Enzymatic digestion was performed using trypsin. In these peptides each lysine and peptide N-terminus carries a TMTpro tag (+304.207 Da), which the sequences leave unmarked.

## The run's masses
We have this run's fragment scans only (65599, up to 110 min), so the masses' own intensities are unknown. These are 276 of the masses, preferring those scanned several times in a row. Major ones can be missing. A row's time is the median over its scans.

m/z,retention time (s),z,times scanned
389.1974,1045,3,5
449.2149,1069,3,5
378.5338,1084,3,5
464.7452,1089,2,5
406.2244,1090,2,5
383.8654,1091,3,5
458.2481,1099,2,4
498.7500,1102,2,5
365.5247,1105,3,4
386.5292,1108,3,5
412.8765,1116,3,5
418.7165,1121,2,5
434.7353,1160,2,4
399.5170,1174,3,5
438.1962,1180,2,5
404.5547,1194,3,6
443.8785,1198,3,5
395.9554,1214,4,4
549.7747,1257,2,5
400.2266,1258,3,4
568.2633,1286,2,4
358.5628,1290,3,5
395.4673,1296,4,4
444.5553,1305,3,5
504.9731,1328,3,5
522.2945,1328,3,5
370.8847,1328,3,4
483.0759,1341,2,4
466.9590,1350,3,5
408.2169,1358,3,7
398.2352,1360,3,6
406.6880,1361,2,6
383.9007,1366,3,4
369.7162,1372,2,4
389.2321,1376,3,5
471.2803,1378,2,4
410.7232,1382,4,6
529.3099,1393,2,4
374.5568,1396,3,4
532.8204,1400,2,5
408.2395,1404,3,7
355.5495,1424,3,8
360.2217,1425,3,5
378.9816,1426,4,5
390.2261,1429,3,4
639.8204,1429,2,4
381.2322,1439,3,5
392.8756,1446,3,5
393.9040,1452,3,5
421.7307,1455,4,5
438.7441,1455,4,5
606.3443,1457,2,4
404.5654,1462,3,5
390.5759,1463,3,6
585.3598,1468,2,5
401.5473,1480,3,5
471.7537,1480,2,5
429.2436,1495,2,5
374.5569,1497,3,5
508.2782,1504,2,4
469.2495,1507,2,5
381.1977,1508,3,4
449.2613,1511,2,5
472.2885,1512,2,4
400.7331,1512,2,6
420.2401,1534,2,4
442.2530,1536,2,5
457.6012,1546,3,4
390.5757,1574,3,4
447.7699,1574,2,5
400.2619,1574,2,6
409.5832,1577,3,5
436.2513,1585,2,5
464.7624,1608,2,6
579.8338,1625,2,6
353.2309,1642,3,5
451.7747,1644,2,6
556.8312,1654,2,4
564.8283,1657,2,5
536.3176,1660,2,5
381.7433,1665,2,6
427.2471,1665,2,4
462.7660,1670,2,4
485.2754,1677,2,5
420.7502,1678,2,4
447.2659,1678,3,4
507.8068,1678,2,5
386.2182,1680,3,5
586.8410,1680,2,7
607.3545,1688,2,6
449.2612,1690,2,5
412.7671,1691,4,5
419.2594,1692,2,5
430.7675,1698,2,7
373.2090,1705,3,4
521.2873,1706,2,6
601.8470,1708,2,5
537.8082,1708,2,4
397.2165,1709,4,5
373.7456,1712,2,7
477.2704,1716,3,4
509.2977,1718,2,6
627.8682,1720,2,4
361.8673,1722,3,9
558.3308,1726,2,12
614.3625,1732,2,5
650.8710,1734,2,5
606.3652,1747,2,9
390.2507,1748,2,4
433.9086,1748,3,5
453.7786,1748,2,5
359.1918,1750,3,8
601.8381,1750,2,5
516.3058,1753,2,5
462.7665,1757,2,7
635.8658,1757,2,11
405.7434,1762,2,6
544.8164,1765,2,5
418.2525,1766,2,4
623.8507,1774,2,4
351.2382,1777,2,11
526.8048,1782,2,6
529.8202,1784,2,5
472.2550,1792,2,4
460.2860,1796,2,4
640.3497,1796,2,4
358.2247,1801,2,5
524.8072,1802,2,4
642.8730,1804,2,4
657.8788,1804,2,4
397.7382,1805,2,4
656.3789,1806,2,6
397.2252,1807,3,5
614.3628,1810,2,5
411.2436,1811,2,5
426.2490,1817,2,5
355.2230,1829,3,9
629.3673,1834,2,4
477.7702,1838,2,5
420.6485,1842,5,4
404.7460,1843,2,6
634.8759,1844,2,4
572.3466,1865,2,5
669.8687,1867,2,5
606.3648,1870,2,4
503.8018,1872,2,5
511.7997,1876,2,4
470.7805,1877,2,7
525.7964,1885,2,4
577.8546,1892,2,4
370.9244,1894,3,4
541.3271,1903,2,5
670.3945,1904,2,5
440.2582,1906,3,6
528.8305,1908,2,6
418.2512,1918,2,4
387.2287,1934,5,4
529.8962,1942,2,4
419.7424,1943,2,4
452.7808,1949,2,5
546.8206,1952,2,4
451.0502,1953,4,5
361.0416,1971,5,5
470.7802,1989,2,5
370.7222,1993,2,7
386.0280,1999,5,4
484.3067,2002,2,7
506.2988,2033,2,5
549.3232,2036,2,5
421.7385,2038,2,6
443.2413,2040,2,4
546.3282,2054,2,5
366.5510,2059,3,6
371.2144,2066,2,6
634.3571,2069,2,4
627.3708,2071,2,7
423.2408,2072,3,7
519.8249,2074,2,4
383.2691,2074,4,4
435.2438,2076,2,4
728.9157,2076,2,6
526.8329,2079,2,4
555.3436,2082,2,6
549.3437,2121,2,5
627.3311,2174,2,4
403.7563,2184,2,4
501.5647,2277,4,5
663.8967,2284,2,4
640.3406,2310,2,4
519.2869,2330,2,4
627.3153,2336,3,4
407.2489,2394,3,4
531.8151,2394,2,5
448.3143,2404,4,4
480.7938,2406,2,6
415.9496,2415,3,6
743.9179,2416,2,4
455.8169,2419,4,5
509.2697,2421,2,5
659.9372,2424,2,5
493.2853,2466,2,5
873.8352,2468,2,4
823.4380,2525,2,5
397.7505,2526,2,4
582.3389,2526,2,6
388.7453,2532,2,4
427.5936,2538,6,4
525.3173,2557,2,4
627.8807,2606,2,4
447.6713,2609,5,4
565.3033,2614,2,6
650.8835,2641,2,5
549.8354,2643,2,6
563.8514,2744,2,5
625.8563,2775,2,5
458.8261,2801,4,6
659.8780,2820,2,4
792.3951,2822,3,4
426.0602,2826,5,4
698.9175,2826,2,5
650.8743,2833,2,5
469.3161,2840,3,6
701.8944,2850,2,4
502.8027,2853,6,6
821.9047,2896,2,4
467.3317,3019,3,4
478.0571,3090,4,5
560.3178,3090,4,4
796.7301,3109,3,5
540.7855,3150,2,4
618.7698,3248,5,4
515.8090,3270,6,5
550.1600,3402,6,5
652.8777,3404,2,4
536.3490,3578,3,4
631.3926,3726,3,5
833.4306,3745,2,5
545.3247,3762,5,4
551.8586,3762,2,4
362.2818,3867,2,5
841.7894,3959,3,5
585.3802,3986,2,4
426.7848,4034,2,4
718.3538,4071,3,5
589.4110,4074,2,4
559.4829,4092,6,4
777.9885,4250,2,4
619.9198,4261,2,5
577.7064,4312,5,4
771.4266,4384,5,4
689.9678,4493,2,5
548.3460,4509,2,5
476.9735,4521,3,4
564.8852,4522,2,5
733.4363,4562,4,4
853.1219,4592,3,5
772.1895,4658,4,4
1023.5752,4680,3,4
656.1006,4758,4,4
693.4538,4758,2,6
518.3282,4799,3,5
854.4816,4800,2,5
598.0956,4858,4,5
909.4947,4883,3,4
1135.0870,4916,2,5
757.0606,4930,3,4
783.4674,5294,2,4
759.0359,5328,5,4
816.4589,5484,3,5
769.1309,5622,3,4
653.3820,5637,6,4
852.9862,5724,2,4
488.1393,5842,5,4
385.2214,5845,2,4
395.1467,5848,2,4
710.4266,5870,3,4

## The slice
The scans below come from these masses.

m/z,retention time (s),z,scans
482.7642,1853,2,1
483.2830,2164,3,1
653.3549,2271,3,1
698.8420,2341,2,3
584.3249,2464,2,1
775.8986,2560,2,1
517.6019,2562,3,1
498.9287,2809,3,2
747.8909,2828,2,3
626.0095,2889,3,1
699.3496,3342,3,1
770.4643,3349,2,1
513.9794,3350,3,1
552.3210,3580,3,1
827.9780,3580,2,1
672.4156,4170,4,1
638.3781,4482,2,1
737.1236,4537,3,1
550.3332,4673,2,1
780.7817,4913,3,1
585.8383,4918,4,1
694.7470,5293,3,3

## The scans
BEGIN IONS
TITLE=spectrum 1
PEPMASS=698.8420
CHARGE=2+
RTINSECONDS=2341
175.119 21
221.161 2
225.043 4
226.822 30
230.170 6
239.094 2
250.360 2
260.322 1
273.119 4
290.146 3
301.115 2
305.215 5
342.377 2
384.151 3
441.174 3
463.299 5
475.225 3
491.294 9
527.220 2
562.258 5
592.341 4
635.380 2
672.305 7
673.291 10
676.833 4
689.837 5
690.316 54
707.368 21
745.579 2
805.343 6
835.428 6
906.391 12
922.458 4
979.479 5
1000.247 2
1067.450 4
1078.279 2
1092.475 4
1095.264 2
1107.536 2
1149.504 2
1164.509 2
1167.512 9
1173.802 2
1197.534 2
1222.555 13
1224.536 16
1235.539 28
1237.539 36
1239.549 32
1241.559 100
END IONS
Interpreted peaks:
m/z 175.119: y1
m/z 273.119: y2-NH3
m/z 290.146: y2
m/z 301.115: int. GQD
m/z 305.215: intact tag
m/z 463.299: a1
m/z 475.225: y4
m/z 491.294: b1
m/z 562.258: y5
m/z 592.341: b2
m/z 672.305: y6-H2O
m/z 673.291: y6-NH3
m/z 689.837: parent-H2O(2+)
m/z 690.316: y6
m/z 707.368: b3
m/z 805.343: y7
m/z 835.428: b4
m/z 906.391: y8
m/z 922.458: b5
m/z 979.479: b6
m/z 1107.536: b7
m/z 1222.555: b8
Proposed peptide: WTDQSGQDR - secure, 99%

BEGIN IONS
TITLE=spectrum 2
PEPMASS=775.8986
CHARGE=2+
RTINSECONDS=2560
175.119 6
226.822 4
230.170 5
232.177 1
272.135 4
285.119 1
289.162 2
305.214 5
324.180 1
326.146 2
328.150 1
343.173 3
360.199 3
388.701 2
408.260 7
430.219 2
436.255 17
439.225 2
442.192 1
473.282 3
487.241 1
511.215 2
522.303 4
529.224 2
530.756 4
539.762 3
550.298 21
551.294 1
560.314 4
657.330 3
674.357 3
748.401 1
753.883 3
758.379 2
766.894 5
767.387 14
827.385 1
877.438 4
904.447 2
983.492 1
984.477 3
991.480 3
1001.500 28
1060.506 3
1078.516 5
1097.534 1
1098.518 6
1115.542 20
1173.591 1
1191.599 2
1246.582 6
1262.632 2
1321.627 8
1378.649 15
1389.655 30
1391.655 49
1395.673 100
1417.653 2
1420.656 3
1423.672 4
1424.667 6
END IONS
Interpreted peaks:
m/z 175.119: y1
m/z 272.135: y2-NH3
m/z 289.162: y2
m/z 305.214: intact tag
m/z 328.150: int. PET
m/z 343.173: y3-NH3
m/z 360.199: y3
m/z 408.260: a1
m/z 436.255: b1
m/z 442.192: int. NPET
m/z 473.282: y4
m/z 522.303: a2
m/z 529.224: int. PETNS
m/z 550.298: b2
m/z 560.314: y5
m/z 657.330: y6-NH3
m/z 674.357: y6
m/z 758.379: b4-H2O
m/z 766.894: parent-H2O(2+)
m/z 767.387: parent-NH3(2+)
m/z 877.438: b5
m/z 904.447: y8
m/z 983.492: y9-H2O
m/z 984.477: y9-NH3
m/z 991.480: b6
m/z 1001.500: y9
m/z 1060.506: b7-H2O
m/z 1078.516: b7
m/z 1097.534: y10-H2O
m/z 1098.518: y10-NH3
m/z 1115.542: y10
m/z 1173.591: b8-H2O
m/z 1191.599: b8
m/z 1262.632: b9
Proposed peptide: MNPETNSIANR - secure, 99%

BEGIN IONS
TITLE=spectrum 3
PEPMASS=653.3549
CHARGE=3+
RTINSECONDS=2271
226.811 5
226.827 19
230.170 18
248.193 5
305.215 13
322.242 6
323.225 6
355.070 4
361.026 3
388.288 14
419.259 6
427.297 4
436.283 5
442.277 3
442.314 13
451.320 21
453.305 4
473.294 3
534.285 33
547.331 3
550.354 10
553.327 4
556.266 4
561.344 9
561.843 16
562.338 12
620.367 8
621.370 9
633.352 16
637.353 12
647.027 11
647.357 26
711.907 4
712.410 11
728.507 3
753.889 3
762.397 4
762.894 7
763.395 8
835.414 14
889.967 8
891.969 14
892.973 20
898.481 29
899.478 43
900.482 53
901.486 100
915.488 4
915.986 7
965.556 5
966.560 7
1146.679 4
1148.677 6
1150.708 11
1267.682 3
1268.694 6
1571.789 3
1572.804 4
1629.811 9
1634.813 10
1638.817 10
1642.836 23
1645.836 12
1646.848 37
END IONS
Interpreted peaks: no ion series assigned
Proposed peptide: no reliable match

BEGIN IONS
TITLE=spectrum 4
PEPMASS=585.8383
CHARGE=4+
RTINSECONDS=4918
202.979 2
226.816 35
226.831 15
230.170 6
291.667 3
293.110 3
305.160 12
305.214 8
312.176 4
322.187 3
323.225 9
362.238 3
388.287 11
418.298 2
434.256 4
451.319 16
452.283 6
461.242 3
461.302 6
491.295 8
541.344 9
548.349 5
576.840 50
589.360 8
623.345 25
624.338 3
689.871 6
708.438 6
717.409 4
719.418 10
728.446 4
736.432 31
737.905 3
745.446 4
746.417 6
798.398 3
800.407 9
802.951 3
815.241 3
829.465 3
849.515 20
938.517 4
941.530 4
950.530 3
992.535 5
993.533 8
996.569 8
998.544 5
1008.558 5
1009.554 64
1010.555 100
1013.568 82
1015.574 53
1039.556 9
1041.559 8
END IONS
Interpreted peaks:
m/z 305.214: intact tag
m/z 362.238: b1
m/z 451.319: y1
m/z 461.302: b2
m/z 589.360: b3
m/z 689.871: y9(2+)
m/z 708.438: a4
m/z 736.432: b4
m/z 737.905: y10-NH3(2+)
m/z 746.417: y10(2+)
m/z 802.951: y11(2+)
m/z 829.465: b12-NH3(2+)
m/z 849.515: b5
Proposed peptide: GVQFLLWRPDSASQK - secure, 99%

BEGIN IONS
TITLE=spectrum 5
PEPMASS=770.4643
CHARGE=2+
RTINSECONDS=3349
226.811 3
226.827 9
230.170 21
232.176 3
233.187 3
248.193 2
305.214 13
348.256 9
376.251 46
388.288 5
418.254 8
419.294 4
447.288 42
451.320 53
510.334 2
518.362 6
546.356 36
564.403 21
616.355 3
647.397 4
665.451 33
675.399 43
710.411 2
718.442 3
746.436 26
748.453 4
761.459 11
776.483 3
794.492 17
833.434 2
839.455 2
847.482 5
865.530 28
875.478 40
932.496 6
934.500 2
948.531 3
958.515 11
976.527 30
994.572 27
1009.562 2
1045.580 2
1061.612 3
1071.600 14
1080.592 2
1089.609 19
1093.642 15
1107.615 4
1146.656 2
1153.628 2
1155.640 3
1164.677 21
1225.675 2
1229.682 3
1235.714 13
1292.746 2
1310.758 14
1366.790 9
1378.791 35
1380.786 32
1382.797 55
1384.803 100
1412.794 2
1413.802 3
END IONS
Interpreted peaks:
m/z 305.214: intact tag
m/z 348.256: a1
m/z 376.251: b1
m/z 419.294: a2
m/z 447.288: b2
m/z 451.320: y1
m/z 518.362: a3
m/z 546.356: b3
m/z 564.403: y2
m/z 665.451: y3
m/z 675.399: b4
m/z 718.442: a5
m/z 746.436: b5
m/z 761.459: parent-H2O(2+)
m/z 776.483: y4-H2O
m/z 794.492: y4
m/z 847.482: a6
m/z 865.530: y5
m/z 875.478: b6
m/z 948.531: a7
m/z 958.515: b7-H2O
m/z 976.527: b7
m/z 994.572: y6
m/z 1061.612: a8
m/z 1071.600: b8-H2O
m/z 1089.609: b8
m/z 1093.642: y7
m/z 1164.677: y8
Proposed peptide: AAVEAETLK - secure, 99%

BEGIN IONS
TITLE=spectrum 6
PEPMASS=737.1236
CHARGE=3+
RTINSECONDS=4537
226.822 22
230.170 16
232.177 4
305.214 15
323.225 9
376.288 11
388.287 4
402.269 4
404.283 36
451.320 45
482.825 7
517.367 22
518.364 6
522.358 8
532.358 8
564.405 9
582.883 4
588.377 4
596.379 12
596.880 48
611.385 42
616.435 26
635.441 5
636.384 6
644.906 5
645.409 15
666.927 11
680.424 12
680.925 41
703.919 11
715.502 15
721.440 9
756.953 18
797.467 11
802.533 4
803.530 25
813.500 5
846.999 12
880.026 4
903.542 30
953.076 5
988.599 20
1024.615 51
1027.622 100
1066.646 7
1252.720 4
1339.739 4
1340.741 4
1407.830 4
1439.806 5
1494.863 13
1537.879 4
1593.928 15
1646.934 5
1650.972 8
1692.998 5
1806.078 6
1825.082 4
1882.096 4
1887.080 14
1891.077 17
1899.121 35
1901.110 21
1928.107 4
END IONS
Interpreted peaks:
m/z 305.214: intact tag
m/z 376.288: a1
m/z 402.269: y5(2+)
m/z 404.283: b1
m/z 451.320: y1
m/z 517.367: b2
m/z 564.405: y2
m/z 611.385: y8(2+)
m/z 616.435: b3
m/z 635.441: y3
m/z 703.919: b10(2+)
m/z 715.502: b4
m/z 797.467: y12(2+)
m/z 802.533: b5
m/z 803.530: y5
m/z 846.999: y13(2+)
m/z 880.026: b14(2+)
m/z 903.542: y14(2+)
m/z 988.599: b7
m/z 1407.830: y10
m/z 1494.863: y11
m/z 1593.928: y12
m/z 1692.998: y13
m/z 1806.078: y14
Proposed peptide: VLVVSADVYRPAAIK - secure, 99%

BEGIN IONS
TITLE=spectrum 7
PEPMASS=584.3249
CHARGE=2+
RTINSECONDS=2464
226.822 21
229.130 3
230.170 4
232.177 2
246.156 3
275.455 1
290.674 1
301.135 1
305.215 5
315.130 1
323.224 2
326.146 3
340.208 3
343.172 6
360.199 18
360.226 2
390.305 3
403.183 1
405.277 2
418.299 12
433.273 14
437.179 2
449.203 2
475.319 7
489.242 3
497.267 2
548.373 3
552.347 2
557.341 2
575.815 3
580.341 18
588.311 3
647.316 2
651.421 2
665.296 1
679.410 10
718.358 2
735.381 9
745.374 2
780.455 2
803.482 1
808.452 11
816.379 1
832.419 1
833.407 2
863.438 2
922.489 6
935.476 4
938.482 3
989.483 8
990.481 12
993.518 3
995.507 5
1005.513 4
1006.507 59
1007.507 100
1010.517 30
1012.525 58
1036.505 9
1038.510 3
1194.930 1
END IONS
Interpreted peaks:
m/z 229.130: y2-NH3
m/z 246.156: y2
m/z 305.215: intact tag
m/z 315.130: int. ENA
m/z 343.172: y3-NH3
m/z 360.199: y3
m/z 405.277: a1
m/z 433.273: b1
m/z 489.242: y4
m/z 552.347: a2
m/z 575.815: parent-NH3(2+)
m/z 580.341: b2
m/z 588.311: y5
m/z 651.421: a3
m/z 679.410: b3
m/z 718.358: y6-NH3
m/z 735.381: y6
m/z 780.455: a4
m/z 808.452: b4
m/z 922.489: b5
Proposed peptide: QFVENAR - secure, 99%

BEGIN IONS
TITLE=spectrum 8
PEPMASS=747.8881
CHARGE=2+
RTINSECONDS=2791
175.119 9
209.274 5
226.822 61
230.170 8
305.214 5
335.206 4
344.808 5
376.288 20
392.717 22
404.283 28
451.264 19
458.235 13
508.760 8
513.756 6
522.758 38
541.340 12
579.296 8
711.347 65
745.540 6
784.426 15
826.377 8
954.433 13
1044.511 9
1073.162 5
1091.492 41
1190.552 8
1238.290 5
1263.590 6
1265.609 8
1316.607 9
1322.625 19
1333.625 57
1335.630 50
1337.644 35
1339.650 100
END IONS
Interpreted peaks:
m/z 175.119: y1
m/z 305.214: intact tag
m/z 376.288: a1
m/z 392.717: b4(2+)
m/z 404.283: b1
m/z 451.264: y3
m/z 458.235: b5(2+)
m/z 513.756: b6-H2O(2+)
m/z 522.758: b6(2+)
m/z 541.340: b2
m/z 579.296: b7(2+)
m/z 711.347: y5
m/z 784.426: b4
m/z 826.377: y6
m/z 954.433: y7
m/z 1044.511: b6
m/z 1091.492: y8
Proposed peptide: VHQDMELYR - secure, 99%

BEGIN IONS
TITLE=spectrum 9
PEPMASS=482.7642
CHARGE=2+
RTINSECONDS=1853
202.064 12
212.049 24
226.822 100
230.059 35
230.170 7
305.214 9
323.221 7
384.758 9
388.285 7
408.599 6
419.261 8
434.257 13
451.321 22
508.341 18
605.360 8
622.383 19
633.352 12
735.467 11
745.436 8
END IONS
Interpreted peaks: no ion series assigned
Proposed peptide: unidentified

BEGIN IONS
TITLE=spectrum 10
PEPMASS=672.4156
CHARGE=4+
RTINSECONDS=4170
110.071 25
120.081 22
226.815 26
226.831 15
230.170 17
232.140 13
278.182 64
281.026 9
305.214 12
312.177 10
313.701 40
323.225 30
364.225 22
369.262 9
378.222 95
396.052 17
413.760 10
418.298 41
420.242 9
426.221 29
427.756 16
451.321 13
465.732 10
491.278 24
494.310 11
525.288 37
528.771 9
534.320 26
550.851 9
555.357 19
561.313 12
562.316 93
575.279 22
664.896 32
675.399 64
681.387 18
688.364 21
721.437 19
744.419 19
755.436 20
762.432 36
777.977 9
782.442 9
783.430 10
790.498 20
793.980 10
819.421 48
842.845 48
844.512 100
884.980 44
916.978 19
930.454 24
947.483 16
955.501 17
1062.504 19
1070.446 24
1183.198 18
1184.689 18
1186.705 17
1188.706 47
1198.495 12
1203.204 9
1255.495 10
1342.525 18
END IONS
Interpreted peaks:
m/z 305.214: intact tag
m/z 369.262: b1(2+)
m/z 451.321: y1
m/z 494.310: b3(2+)
m/z 550.851: b4(2+)
m/z 664.896: b6(2+)
m/z 721.437: b7(2+)
m/z 777.977: b8(2+)
m/z 790.498: y4
m/z 793.980: y11(2+)
Proposed peptide: KYSINNIIVSRPEIK - probable, 90%

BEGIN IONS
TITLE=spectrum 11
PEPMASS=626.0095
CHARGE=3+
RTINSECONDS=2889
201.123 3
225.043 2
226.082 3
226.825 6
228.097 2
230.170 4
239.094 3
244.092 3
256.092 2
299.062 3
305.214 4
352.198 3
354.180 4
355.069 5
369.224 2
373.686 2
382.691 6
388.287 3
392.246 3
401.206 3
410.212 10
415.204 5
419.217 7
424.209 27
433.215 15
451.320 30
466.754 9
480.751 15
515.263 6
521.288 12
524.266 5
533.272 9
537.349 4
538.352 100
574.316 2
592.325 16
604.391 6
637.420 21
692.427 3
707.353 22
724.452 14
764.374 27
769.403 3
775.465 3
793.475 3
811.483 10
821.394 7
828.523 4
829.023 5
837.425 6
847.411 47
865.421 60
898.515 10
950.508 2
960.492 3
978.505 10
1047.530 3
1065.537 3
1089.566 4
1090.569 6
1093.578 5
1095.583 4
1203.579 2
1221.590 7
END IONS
Interpreted peaks:
m/z 201.123: int. LS
m/z 244.092: int. ADG
m/z 305.214: intact tag
m/z 392.246: b1
m/z 451.320: y1
m/z 521.288: b2
m/z 538.352: y2
m/z 574.316: b3-H2O
m/z 592.325: b3
m/z 637.420: y3
m/z 707.353: b4
m/z 724.452: y4
m/z 764.374: b5
m/z 793.475: y5-H2O
m/z 811.483: y5
m/z 837.425: a6
m/z 847.411: b6-H2O
m/z 865.421: b6
m/z 898.515: y6
m/z 950.508: a7
m/z 960.492: b7-H2O
m/z 978.505: b7
m/z 1047.530: b8-H2O
m/z 1065.537: b8
m/z 1221.590: b10-H2O
Proposed peptide: SEADGTLSSSVSK - secure, 99%

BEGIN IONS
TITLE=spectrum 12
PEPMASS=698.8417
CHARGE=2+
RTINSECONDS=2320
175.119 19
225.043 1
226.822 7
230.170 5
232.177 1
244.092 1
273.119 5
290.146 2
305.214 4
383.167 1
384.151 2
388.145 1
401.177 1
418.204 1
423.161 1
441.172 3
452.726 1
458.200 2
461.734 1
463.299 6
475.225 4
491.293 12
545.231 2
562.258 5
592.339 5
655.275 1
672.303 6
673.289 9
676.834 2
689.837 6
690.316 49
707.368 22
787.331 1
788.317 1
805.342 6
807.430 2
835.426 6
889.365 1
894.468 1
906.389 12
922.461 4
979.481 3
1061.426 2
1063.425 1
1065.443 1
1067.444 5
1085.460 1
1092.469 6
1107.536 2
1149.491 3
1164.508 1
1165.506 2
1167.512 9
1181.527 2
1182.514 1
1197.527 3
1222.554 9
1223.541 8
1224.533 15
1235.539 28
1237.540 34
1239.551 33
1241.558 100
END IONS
The same precursor as scan 1 and at about the same time. Recurring here: that scan's b8, y1, y2, y4, y5, y6, y7 and y8.
Interpreted peaks:
m/z 175.119: y1
m/z 244.092: int. DQ
m/z 273.119: y2-NH3
m/z 290.146: y2
m/z 305.214: intact tag
m/z 388.145: int. DQSG
m/z 401.177: y3-NH3
m/z 418.204: y3
m/z 458.200: y4-NH3
m/z 463.299: a1
m/z 475.225: y4
m/z 491.293: b1
m/z 545.231: y5-NH3
m/z 562.258: y5
m/z 592.339: b2
m/z 672.303: y6-H2O
m/z 673.289: y6-NH3
m/z 689.837: parent-H2O(2+)
m/z 690.316: y6
m/z 707.368: b3
m/z 787.331: y7-H2O
m/z 788.317: y7-NH3
m/z 805.342: y7
m/z 807.430: a4
m/z 835.426: b4
m/z 889.365: y8-NH3
m/z 894.468: a5
m/z 906.389: y8
m/z 922.461: b5
m/z 979.481: b6
m/z 1107.536: b7
m/z 1222.554: b8
Proposed peptide: WTDQSGQDR - secure, 99%

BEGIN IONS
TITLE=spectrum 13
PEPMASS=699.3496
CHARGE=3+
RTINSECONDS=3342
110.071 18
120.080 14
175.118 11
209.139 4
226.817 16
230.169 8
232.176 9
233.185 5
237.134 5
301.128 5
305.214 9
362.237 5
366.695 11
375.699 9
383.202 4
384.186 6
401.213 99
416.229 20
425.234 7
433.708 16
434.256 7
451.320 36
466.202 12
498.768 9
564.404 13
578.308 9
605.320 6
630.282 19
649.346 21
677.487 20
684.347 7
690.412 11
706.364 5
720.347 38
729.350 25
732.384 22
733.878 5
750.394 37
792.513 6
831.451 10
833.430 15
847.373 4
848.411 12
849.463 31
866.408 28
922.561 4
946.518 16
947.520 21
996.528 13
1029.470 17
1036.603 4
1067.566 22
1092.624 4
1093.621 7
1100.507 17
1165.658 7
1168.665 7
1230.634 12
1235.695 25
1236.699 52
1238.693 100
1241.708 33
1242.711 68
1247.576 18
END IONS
Interpreted peaks:
m/z 110.071: imm(H)
m/z 120.080: imm(F)
m/z 175.118: y1
m/z 209.139: int. HV-CO
m/z 237.134: int. HV
m/z 301.128: int. YH
m/z 305.214: intact tag
m/z 383.202: y3-H2O
m/z 384.186: y3-NH3
m/z 401.213: y3
m/z 433.708: y7(2+)
m/z 434.256: b1
m/z 466.202: int. HVND
m/z 578.308: b3
m/z 630.282: y5
m/z 649.346: b4
m/z 684.347: b10(2+)
m/z 729.350: y6
m/z 732.384: b5-H2O
m/z 733.878: b11(2+)
m/z 750.394: b5
m/z 831.451: b6-H2O
m/z 848.411: b13(2+)
m/z 849.463: b6
m/z 866.408: y7
m/z 996.528: b7
m/z 1029.470: y8
m/z 1067.566: b8
m/z 1100.507: y9
m/z 1230.634: b9
m/z 1247.576: y10
Proposed peptide: ESGATVFAYHVNDPER - secure, 99%

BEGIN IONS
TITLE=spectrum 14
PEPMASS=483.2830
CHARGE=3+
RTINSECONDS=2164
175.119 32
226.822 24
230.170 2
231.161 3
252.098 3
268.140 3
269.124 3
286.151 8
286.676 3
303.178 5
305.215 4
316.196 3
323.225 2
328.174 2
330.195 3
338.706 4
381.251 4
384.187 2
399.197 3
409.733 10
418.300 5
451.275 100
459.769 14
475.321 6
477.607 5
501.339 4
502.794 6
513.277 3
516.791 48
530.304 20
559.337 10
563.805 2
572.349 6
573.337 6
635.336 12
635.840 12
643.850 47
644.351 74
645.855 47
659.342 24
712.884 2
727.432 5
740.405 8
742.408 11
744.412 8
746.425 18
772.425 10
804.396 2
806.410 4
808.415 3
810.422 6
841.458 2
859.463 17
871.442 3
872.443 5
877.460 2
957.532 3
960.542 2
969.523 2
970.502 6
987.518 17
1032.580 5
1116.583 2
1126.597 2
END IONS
Interpreted peaks:
m/z 175.119: y1
m/z 231.161: b1(2+)
m/z 286.151: y2-NH3
m/z 286.676: b2-NH3(2+)
m/z 303.178: y2
m/z 305.215: intact tag
m/z 330.195: b3-NH3(2+)
m/z 338.706: b3(2+)
m/z 459.769: b5(2+)
m/z 477.607: parent-NH3(3+)
m/z 513.277: y4-NH3
m/z 516.791: b6(2+)
m/z 530.304: y4
m/z 572.349: b2-NH3
m/z 573.337: b7(2+)
m/z 659.342: y5
m/z 772.425: y6
m/z 841.458: y7-H2O
m/z 859.463: y7
m/z 970.502: y8-NH3
m/z 987.518: y8
m/z 1032.580: b6
Proposed peptide: RQSLENIQR - secure, 99%

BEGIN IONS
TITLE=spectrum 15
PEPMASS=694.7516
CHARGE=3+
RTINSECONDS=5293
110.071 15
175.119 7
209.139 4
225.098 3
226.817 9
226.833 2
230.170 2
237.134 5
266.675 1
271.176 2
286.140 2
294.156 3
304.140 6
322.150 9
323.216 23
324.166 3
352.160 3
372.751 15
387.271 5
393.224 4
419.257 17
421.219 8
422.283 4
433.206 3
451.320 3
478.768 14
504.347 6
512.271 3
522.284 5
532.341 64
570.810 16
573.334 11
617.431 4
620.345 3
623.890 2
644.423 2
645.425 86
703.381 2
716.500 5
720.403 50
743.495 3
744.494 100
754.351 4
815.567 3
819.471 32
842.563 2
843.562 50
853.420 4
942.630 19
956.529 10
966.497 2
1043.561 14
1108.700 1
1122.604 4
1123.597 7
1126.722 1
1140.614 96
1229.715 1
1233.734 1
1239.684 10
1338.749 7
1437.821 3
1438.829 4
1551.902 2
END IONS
Interpreted peaks:
m/z 110.071: imm(H)
m/z 175.119: y1
m/z 209.139: int. HV-CO
m/z 225.098: int. SH
m/z 237.134: int. HV
m/z 271.176: y2-NH3
m/z 286.140: int. GEV
m/z 304.140: int. PSH-H2O
m/z 322.150: int. PSH
m/z 324.166: int. SHV
m/z 387.271: y3
m/z 419.257: b1
m/z 421.219: int. VPSH
m/z 433.206: int. VFGE
m/z 478.768: y8(2+)
m/z 504.347: a2
m/z 522.284: y9(2+)
m/z 532.341: b2
m/z 570.810: y10(2+)
m/z 573.334: y5
m/z 617.431: a3
m/z 620.345: y11(2+)
m/z 645.425: b3
m/z 703.381: y6-NH3
m/z 716.500: a4
m/z 720.403: y6
m/z 744.494: b4
m/z 815.567: a5
m/z 819.471: y7
m/z 843.562: b5
m/z 942.630: b6
m/z 956.529: y8
m/z 1043.561: y9
m/z 1108.700: b8-H2O
m/z 1122.604: y10-H2O
m/z 1123.597: y10-NH3
m/z 1126.722: b8
m/z 1140.614: y10
m/z 1239.684: y11
m/z 1338.749: y12
m/z 1437.821: y13
m/z 1438.829: y13 M+1
Proposed peptide: NILVVVPSHVFGEVLR - secure, 99%

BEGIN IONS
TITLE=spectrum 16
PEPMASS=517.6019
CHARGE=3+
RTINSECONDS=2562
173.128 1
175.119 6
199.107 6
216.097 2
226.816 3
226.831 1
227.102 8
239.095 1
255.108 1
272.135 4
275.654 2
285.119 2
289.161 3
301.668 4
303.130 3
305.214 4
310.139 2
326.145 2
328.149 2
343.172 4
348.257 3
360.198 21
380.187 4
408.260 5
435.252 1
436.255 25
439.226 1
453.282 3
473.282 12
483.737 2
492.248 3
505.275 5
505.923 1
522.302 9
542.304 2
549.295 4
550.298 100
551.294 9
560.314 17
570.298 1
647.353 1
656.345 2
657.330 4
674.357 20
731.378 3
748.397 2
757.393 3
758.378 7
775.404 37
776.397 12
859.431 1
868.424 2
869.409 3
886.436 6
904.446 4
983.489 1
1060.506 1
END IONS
The same neutral mass as scan 2, at another charge and at about the same time. The peaks in common include that scan's b2, y1, y2, y3, y4, y5, y6 and y8.
Interpreted peaks:
m/z 175.119: y1
m/z 199.107: int. PE-CO
m/z 216.097: int. TN
m/z 227.102: int. PE
m/z 272.135: y2-NH3
m/z 285.119: int. TNS-H2O
m/z 289.161: y2
m/z 303.130: int. TNS
m/z 305.214: intact tag
m/z 310.139: int. PET-H2O
m/z 328.149: int. PET
m/z 343.172: y3-NH3
m/z 360.198: y3
m/z 408.260: a1
m/z 436.255: b1
m/z 473.282: y4
m/z 492.248: y9-H2O(2+)
m/z 522.302: a2
m/z 542.304: y5-H2O
m/z 550.298: b2
m/z 560.314: y5
m/z 647.353: b3
m/z 656.345: y6-H2O
m/z 657.330: y6-NH3
m/z 674.357: y6
m/z 748.397: a4
m/z 757.393: y7-H2O
m/z 758.378: b4-H2O
m/z 775.404: y7
m/z 776.397: b4
m/z 859.431: b5-H2O
m/z 886.436: y8-H2O
m/z 904.446: y8
m/z 983.489: y9-H2O
m/z 1060.506: b7-H2O
Proposed peptide: MNPETNSIANR - secure, 99%

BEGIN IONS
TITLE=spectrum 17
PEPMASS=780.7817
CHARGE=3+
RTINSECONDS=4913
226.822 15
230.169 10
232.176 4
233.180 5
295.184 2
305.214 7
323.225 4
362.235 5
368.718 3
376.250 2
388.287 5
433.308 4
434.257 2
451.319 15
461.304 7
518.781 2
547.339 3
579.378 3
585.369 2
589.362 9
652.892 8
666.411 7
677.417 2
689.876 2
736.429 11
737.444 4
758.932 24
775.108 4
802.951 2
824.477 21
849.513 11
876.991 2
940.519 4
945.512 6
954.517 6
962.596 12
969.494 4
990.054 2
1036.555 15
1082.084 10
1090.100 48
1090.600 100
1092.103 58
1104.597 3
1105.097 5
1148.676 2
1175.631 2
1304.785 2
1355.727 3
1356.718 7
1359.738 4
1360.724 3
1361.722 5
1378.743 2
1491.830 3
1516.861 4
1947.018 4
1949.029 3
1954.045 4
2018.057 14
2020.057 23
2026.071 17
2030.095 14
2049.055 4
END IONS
Same neutral mass as scan 4, at another charge and at about the same time. The peaks in common include scan 4's b1, b2, b3, b4, b5, y1, y9(2+) and y11(2+).
Interpreted peaks:
m/z 305.214: intact tag
m/z 362.235: b1
m/z 433.308: a2
m/z 451.319: y1
m/z 461.304: b2
m/z 518.781: y7(2+)
m/z 579.378: y2
m/z 589.362: b3
m/z 652.892: b8(2+)
m/z 666.411: y3
m/z 689.876: y9(2+)
m/z 736.429: b4
m/z 737.444: y4
m/z 758.932: b10(2+)
m/z 775.108: parent-NH3(3+)
m/z 802.951: y11(2+)
m/z 824.477: y5
m/z 849.513: b5
m/z 940.519: y13(2+)
m/z 945.512: b14(2+)
m/z 962.596: b6
m/z 990.054: y14(2+)
m/z 1036.555: y7
m/z 1148.676: b7
m/z 1175.631: y8-NH3
m/z 1304.785: b8
m/z 1360.724: y9-H2O
m/z 1361.722: y9-NH3
m/z 1378.743: y9
m/z 1491.830: y10
m/z 1516.861: b10
Proposed peptide: GVQFLLWRPDSASQK - secure, 99%

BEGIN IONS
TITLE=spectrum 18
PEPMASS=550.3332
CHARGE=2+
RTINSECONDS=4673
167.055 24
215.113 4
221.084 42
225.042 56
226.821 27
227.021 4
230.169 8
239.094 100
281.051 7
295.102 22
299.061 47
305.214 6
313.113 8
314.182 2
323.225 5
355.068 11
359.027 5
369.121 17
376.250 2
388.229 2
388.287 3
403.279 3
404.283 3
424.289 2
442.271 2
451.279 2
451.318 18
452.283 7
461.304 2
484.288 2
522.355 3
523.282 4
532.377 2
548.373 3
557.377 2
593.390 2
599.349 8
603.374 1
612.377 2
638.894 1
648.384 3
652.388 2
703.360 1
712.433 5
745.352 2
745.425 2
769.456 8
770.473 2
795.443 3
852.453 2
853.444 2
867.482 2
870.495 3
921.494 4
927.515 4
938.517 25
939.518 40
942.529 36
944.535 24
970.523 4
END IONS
Interpreted peaks:
m/z 215.113: y2-NH3
m/z 305.214: intact tag
m/z 314.182: y3-NH3
m/z 388.229: y4
m/z 424.289: a1
m/z 452.283: b1
m/z 484.288: y5-NH3
m/z 599.349: b2
m/z 648.384: y6
m/z 712.433: b3
m/z 769.456: b4
Proposed peptide: FFLGVGR - uncertain, 50%

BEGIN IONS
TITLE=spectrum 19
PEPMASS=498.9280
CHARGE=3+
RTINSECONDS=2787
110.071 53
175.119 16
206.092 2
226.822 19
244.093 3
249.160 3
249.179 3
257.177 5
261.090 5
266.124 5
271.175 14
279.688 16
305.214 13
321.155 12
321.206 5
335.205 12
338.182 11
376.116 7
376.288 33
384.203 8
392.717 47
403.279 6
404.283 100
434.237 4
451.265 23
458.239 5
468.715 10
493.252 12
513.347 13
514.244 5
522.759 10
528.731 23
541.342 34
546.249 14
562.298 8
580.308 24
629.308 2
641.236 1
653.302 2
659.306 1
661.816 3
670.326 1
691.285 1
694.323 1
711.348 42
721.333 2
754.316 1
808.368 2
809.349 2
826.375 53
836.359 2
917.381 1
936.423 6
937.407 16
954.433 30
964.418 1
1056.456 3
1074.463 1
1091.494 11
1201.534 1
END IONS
The same neutral mass as scan 8, in a different charge state and at about the same time. Recurring here: that scan's b5(2+), b6(2+), y1, y3, y5, y6, y7 and y8.
Interpreted peaks:
m/z 110.071: imm(H)
m/z 175.119: y1
m/z 244.093: int. QD
m/z 261.090: int. ME
m/z 266.124: int. HQ
m/z 271.175: b2(2+)
m/z 305.214: intact tag
m/z 321.155: y2-NH3
m/z 335.205: b3(2+)
m/z 338.182: y2
m/z 376.116: int. DME
m/z 376.288: a1
m/z 384.203: b4-NH3(2+)
m/z 392.717: b4(2+)
m/z 404.283: b1
m/z 434.237: y3-NH3
m/z 451.265: y3
m/z 458.239: b5(2+)
m/z 468.715: y7-H2O(2+)
m/z 493.252: parent-NH3(3+)
m/z 513.347: a2
m/z 514.244: b6-NH3(2+)
m/z 522.759: b6(2+)
m/z 541.342: b2
m/z 546.249: y8(2+)
m/z 562.298: y4-H2O
m/z 580.308: y4
m/z 694.323: y5-NH3
m/z 711.348: y5
m/z 808.368: y6-H2O
m/z 809.349: y6-NH3
m/z 826.375: y6
m/z 936.423: y7-H2O
m/z 937.407: y7-NH3
m/z 954.433: y7
m/z 1074.463: y8-NH3
m/z 1091.494: y8
Proposed peptide: VHQDMELYR - secure, 99%

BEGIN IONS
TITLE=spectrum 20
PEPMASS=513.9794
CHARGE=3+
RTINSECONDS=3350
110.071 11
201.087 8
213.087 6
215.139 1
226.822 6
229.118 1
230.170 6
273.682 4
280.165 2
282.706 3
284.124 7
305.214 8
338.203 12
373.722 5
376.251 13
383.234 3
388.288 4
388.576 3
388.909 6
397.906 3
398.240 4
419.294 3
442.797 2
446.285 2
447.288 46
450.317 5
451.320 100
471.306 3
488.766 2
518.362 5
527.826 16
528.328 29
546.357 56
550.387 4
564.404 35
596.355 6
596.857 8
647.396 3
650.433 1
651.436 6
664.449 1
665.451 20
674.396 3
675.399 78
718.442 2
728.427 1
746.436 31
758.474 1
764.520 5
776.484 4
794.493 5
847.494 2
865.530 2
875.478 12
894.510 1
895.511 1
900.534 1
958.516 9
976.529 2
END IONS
The same neutral mass as scan 5, in a different charge state and at about the same time. Recurring here: scan 5's b5, b6, b7, y1, y2, y3, y4 and y5.
Interpreted peaks:
m/z 201.087: int. EA
m/z 215.139: int. TL
m/z 229.118: int. VE
m/z 282.706: y2(2+)
m/z 305.214: intact tag
m/z 376.251: b1
m/z 419.294: a2
m/z 447.288: b2
m/z 451.320: y1
m/z 518.362: a3
m/z 546.357: b3
m/z 564.404: y2
m/z 665.451: y3
m/z 675.399: b4
m/z 718.442: a5
m/z 728.427: b5-H2O
m/z 746.436: b5
m/z 776.484: y4-H2O
m/z 794.493: y4
m/z 865.530: y5
m/z 875.478: b6
m/z 958.516: b7-H2O
m/z 976.529: b7
Proposed peptide: AAVEAETLK - secure, 99%

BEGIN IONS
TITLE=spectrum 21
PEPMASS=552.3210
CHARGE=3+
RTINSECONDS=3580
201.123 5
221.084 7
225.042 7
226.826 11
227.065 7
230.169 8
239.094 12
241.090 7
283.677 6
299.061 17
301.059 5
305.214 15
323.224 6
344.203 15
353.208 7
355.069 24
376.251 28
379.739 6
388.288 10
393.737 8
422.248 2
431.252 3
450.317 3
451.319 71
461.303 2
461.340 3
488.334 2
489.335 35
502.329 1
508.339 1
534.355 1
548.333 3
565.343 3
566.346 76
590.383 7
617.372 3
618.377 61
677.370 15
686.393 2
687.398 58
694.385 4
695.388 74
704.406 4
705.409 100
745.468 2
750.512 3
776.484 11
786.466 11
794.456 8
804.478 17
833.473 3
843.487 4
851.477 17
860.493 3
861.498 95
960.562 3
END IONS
Interpreted peaks:
m/z 283.677: y2(2+)
m/z 305.214: intact tag
m/z 376.251: b1
m/z 451.319: y1
m/z 461.340: a2
m/z 489.335: b2
m/z 548.333: y2-H2O
m/z 566.346: y2
m/z 590.383: a3
m/z 618.377: b3
m/z 687.398: b4-H2O
m/z 695.388: y3
m/z 705.409: b4
m/z 776.484: a5
m/z 786.466: b5-H2O
m/z 794.456: y4
m/z 804.478: b5
m/z 833.473: y5-H2O
m/z 843.487: b6-H2O
m/z 851.477: y5
m/z 861.498: b6
m/z 960.562: b7
Proposed peptide: ALESVGVEDK - secure, 99%

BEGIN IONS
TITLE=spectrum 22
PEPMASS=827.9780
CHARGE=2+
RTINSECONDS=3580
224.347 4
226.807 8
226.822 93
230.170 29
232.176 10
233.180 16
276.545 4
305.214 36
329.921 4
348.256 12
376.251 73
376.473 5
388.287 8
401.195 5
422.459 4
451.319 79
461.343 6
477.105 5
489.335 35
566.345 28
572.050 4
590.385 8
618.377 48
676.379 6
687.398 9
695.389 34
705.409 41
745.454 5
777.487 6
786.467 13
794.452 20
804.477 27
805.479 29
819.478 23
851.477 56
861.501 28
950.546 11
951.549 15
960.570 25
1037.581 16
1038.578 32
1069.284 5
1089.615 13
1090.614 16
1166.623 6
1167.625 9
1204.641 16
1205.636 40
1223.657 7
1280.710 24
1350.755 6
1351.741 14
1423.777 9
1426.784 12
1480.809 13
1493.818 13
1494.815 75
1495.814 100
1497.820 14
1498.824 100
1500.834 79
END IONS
The same neutral mass as scan 21, at another charge and at about the same time. Recurring here: that scan's b5, b6, b7, y1, y2, y3, y4 and y5.
Interpreted peaks:
m/z 305.214: intact tag
m/z 348.256: a1
m/z 376.251: b1
m/z 451.319: y1
m/z 461.343: a2
m/z 489.335: b2
m/z 566.345: y2
m/z 590.385: a3
m/z 618.377: b3
m/z 687.398: b4-H2O
m/z 695.389: y3
m/z 705.409: b4
m/z 786.467: b5-H2O
m/z 794.452: y4
m/z 804.477: b5
m/z 851.477: y5
m/z 861.501: b6
m/z 950.546: y6
m/z 960.570: b7
m/z 1037.581: y7
m/z 1089.615: b8
m/z 1090.614: b8 M+1
m/z 1166.623: y8
m/z 1204.641: b9
Proposed peptide: ALESVGVEDK - secure, 99%

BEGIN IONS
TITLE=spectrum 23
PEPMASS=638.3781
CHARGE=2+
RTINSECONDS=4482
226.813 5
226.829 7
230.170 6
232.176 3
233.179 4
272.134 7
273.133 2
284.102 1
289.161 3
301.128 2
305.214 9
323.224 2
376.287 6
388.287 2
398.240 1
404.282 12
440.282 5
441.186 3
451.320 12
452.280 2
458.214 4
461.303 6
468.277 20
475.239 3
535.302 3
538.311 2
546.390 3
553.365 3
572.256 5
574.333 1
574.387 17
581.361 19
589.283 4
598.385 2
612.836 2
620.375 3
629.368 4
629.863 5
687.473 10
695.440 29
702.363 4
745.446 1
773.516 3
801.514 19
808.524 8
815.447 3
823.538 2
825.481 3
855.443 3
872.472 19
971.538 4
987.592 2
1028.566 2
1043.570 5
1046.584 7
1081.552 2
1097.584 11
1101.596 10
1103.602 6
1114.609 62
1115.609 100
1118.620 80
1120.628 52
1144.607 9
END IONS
Interpreted peaks:
m/z 272.134: y2-NH3
m/z 289.161: y2
m/z 305.214: intact tag
m/z 376.287: a1
m/z 398.240: int. GLLN
m/z 404.282: b1
m/z 458.214: y3-NH3
m/z 461.303: b2
m/z 475.239: y3
m/z 546.390: a3
m/z 572.256: y4-NH3
m/z 574.387: b3
m/z 589.283: y4
m/z 629.368: parent-H2O(2+)
m/z 629.863: parent-NH3(2+)
m/z 687.473: b4
m/z 702.363: y5
m/z 773.516: a5
m/z 801.514: b5
m/z 815.447: y6
m/z 855.443: y7-NH3
m/z 872.472: y7
m/z 987.592: b6
Proposed peptide: VGLLNWNR - secure, 99%

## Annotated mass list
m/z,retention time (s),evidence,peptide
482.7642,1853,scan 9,unknown
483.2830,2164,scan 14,RQSLENIQR
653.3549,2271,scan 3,unknown
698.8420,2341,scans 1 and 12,WTDQSGQDR
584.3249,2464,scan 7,QFVENAR
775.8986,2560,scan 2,MNPETNSIANR
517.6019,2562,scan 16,MNPETNSIANR
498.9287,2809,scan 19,VHQDMELYR
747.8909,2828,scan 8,VHQDMELYR
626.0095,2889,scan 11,SEADGTLSSSVSK
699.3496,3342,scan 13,ESGATVFAYHVNDPER
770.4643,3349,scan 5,AAVEAETLK
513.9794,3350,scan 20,AAVEAETLK
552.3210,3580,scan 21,ALESVGVEDK
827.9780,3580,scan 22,ALESVGVEDK
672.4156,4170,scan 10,KYSINNIIVSRPEIK
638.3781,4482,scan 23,VGLLNWNR
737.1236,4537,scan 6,VLVVSADVYRPAAIK
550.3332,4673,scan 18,FFLGVGR (only a guess)
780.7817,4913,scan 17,GVQFLLWRPDSASQK
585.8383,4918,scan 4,GVQFLLWRPDSASQK
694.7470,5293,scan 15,NILVVVPSHVFGEVLR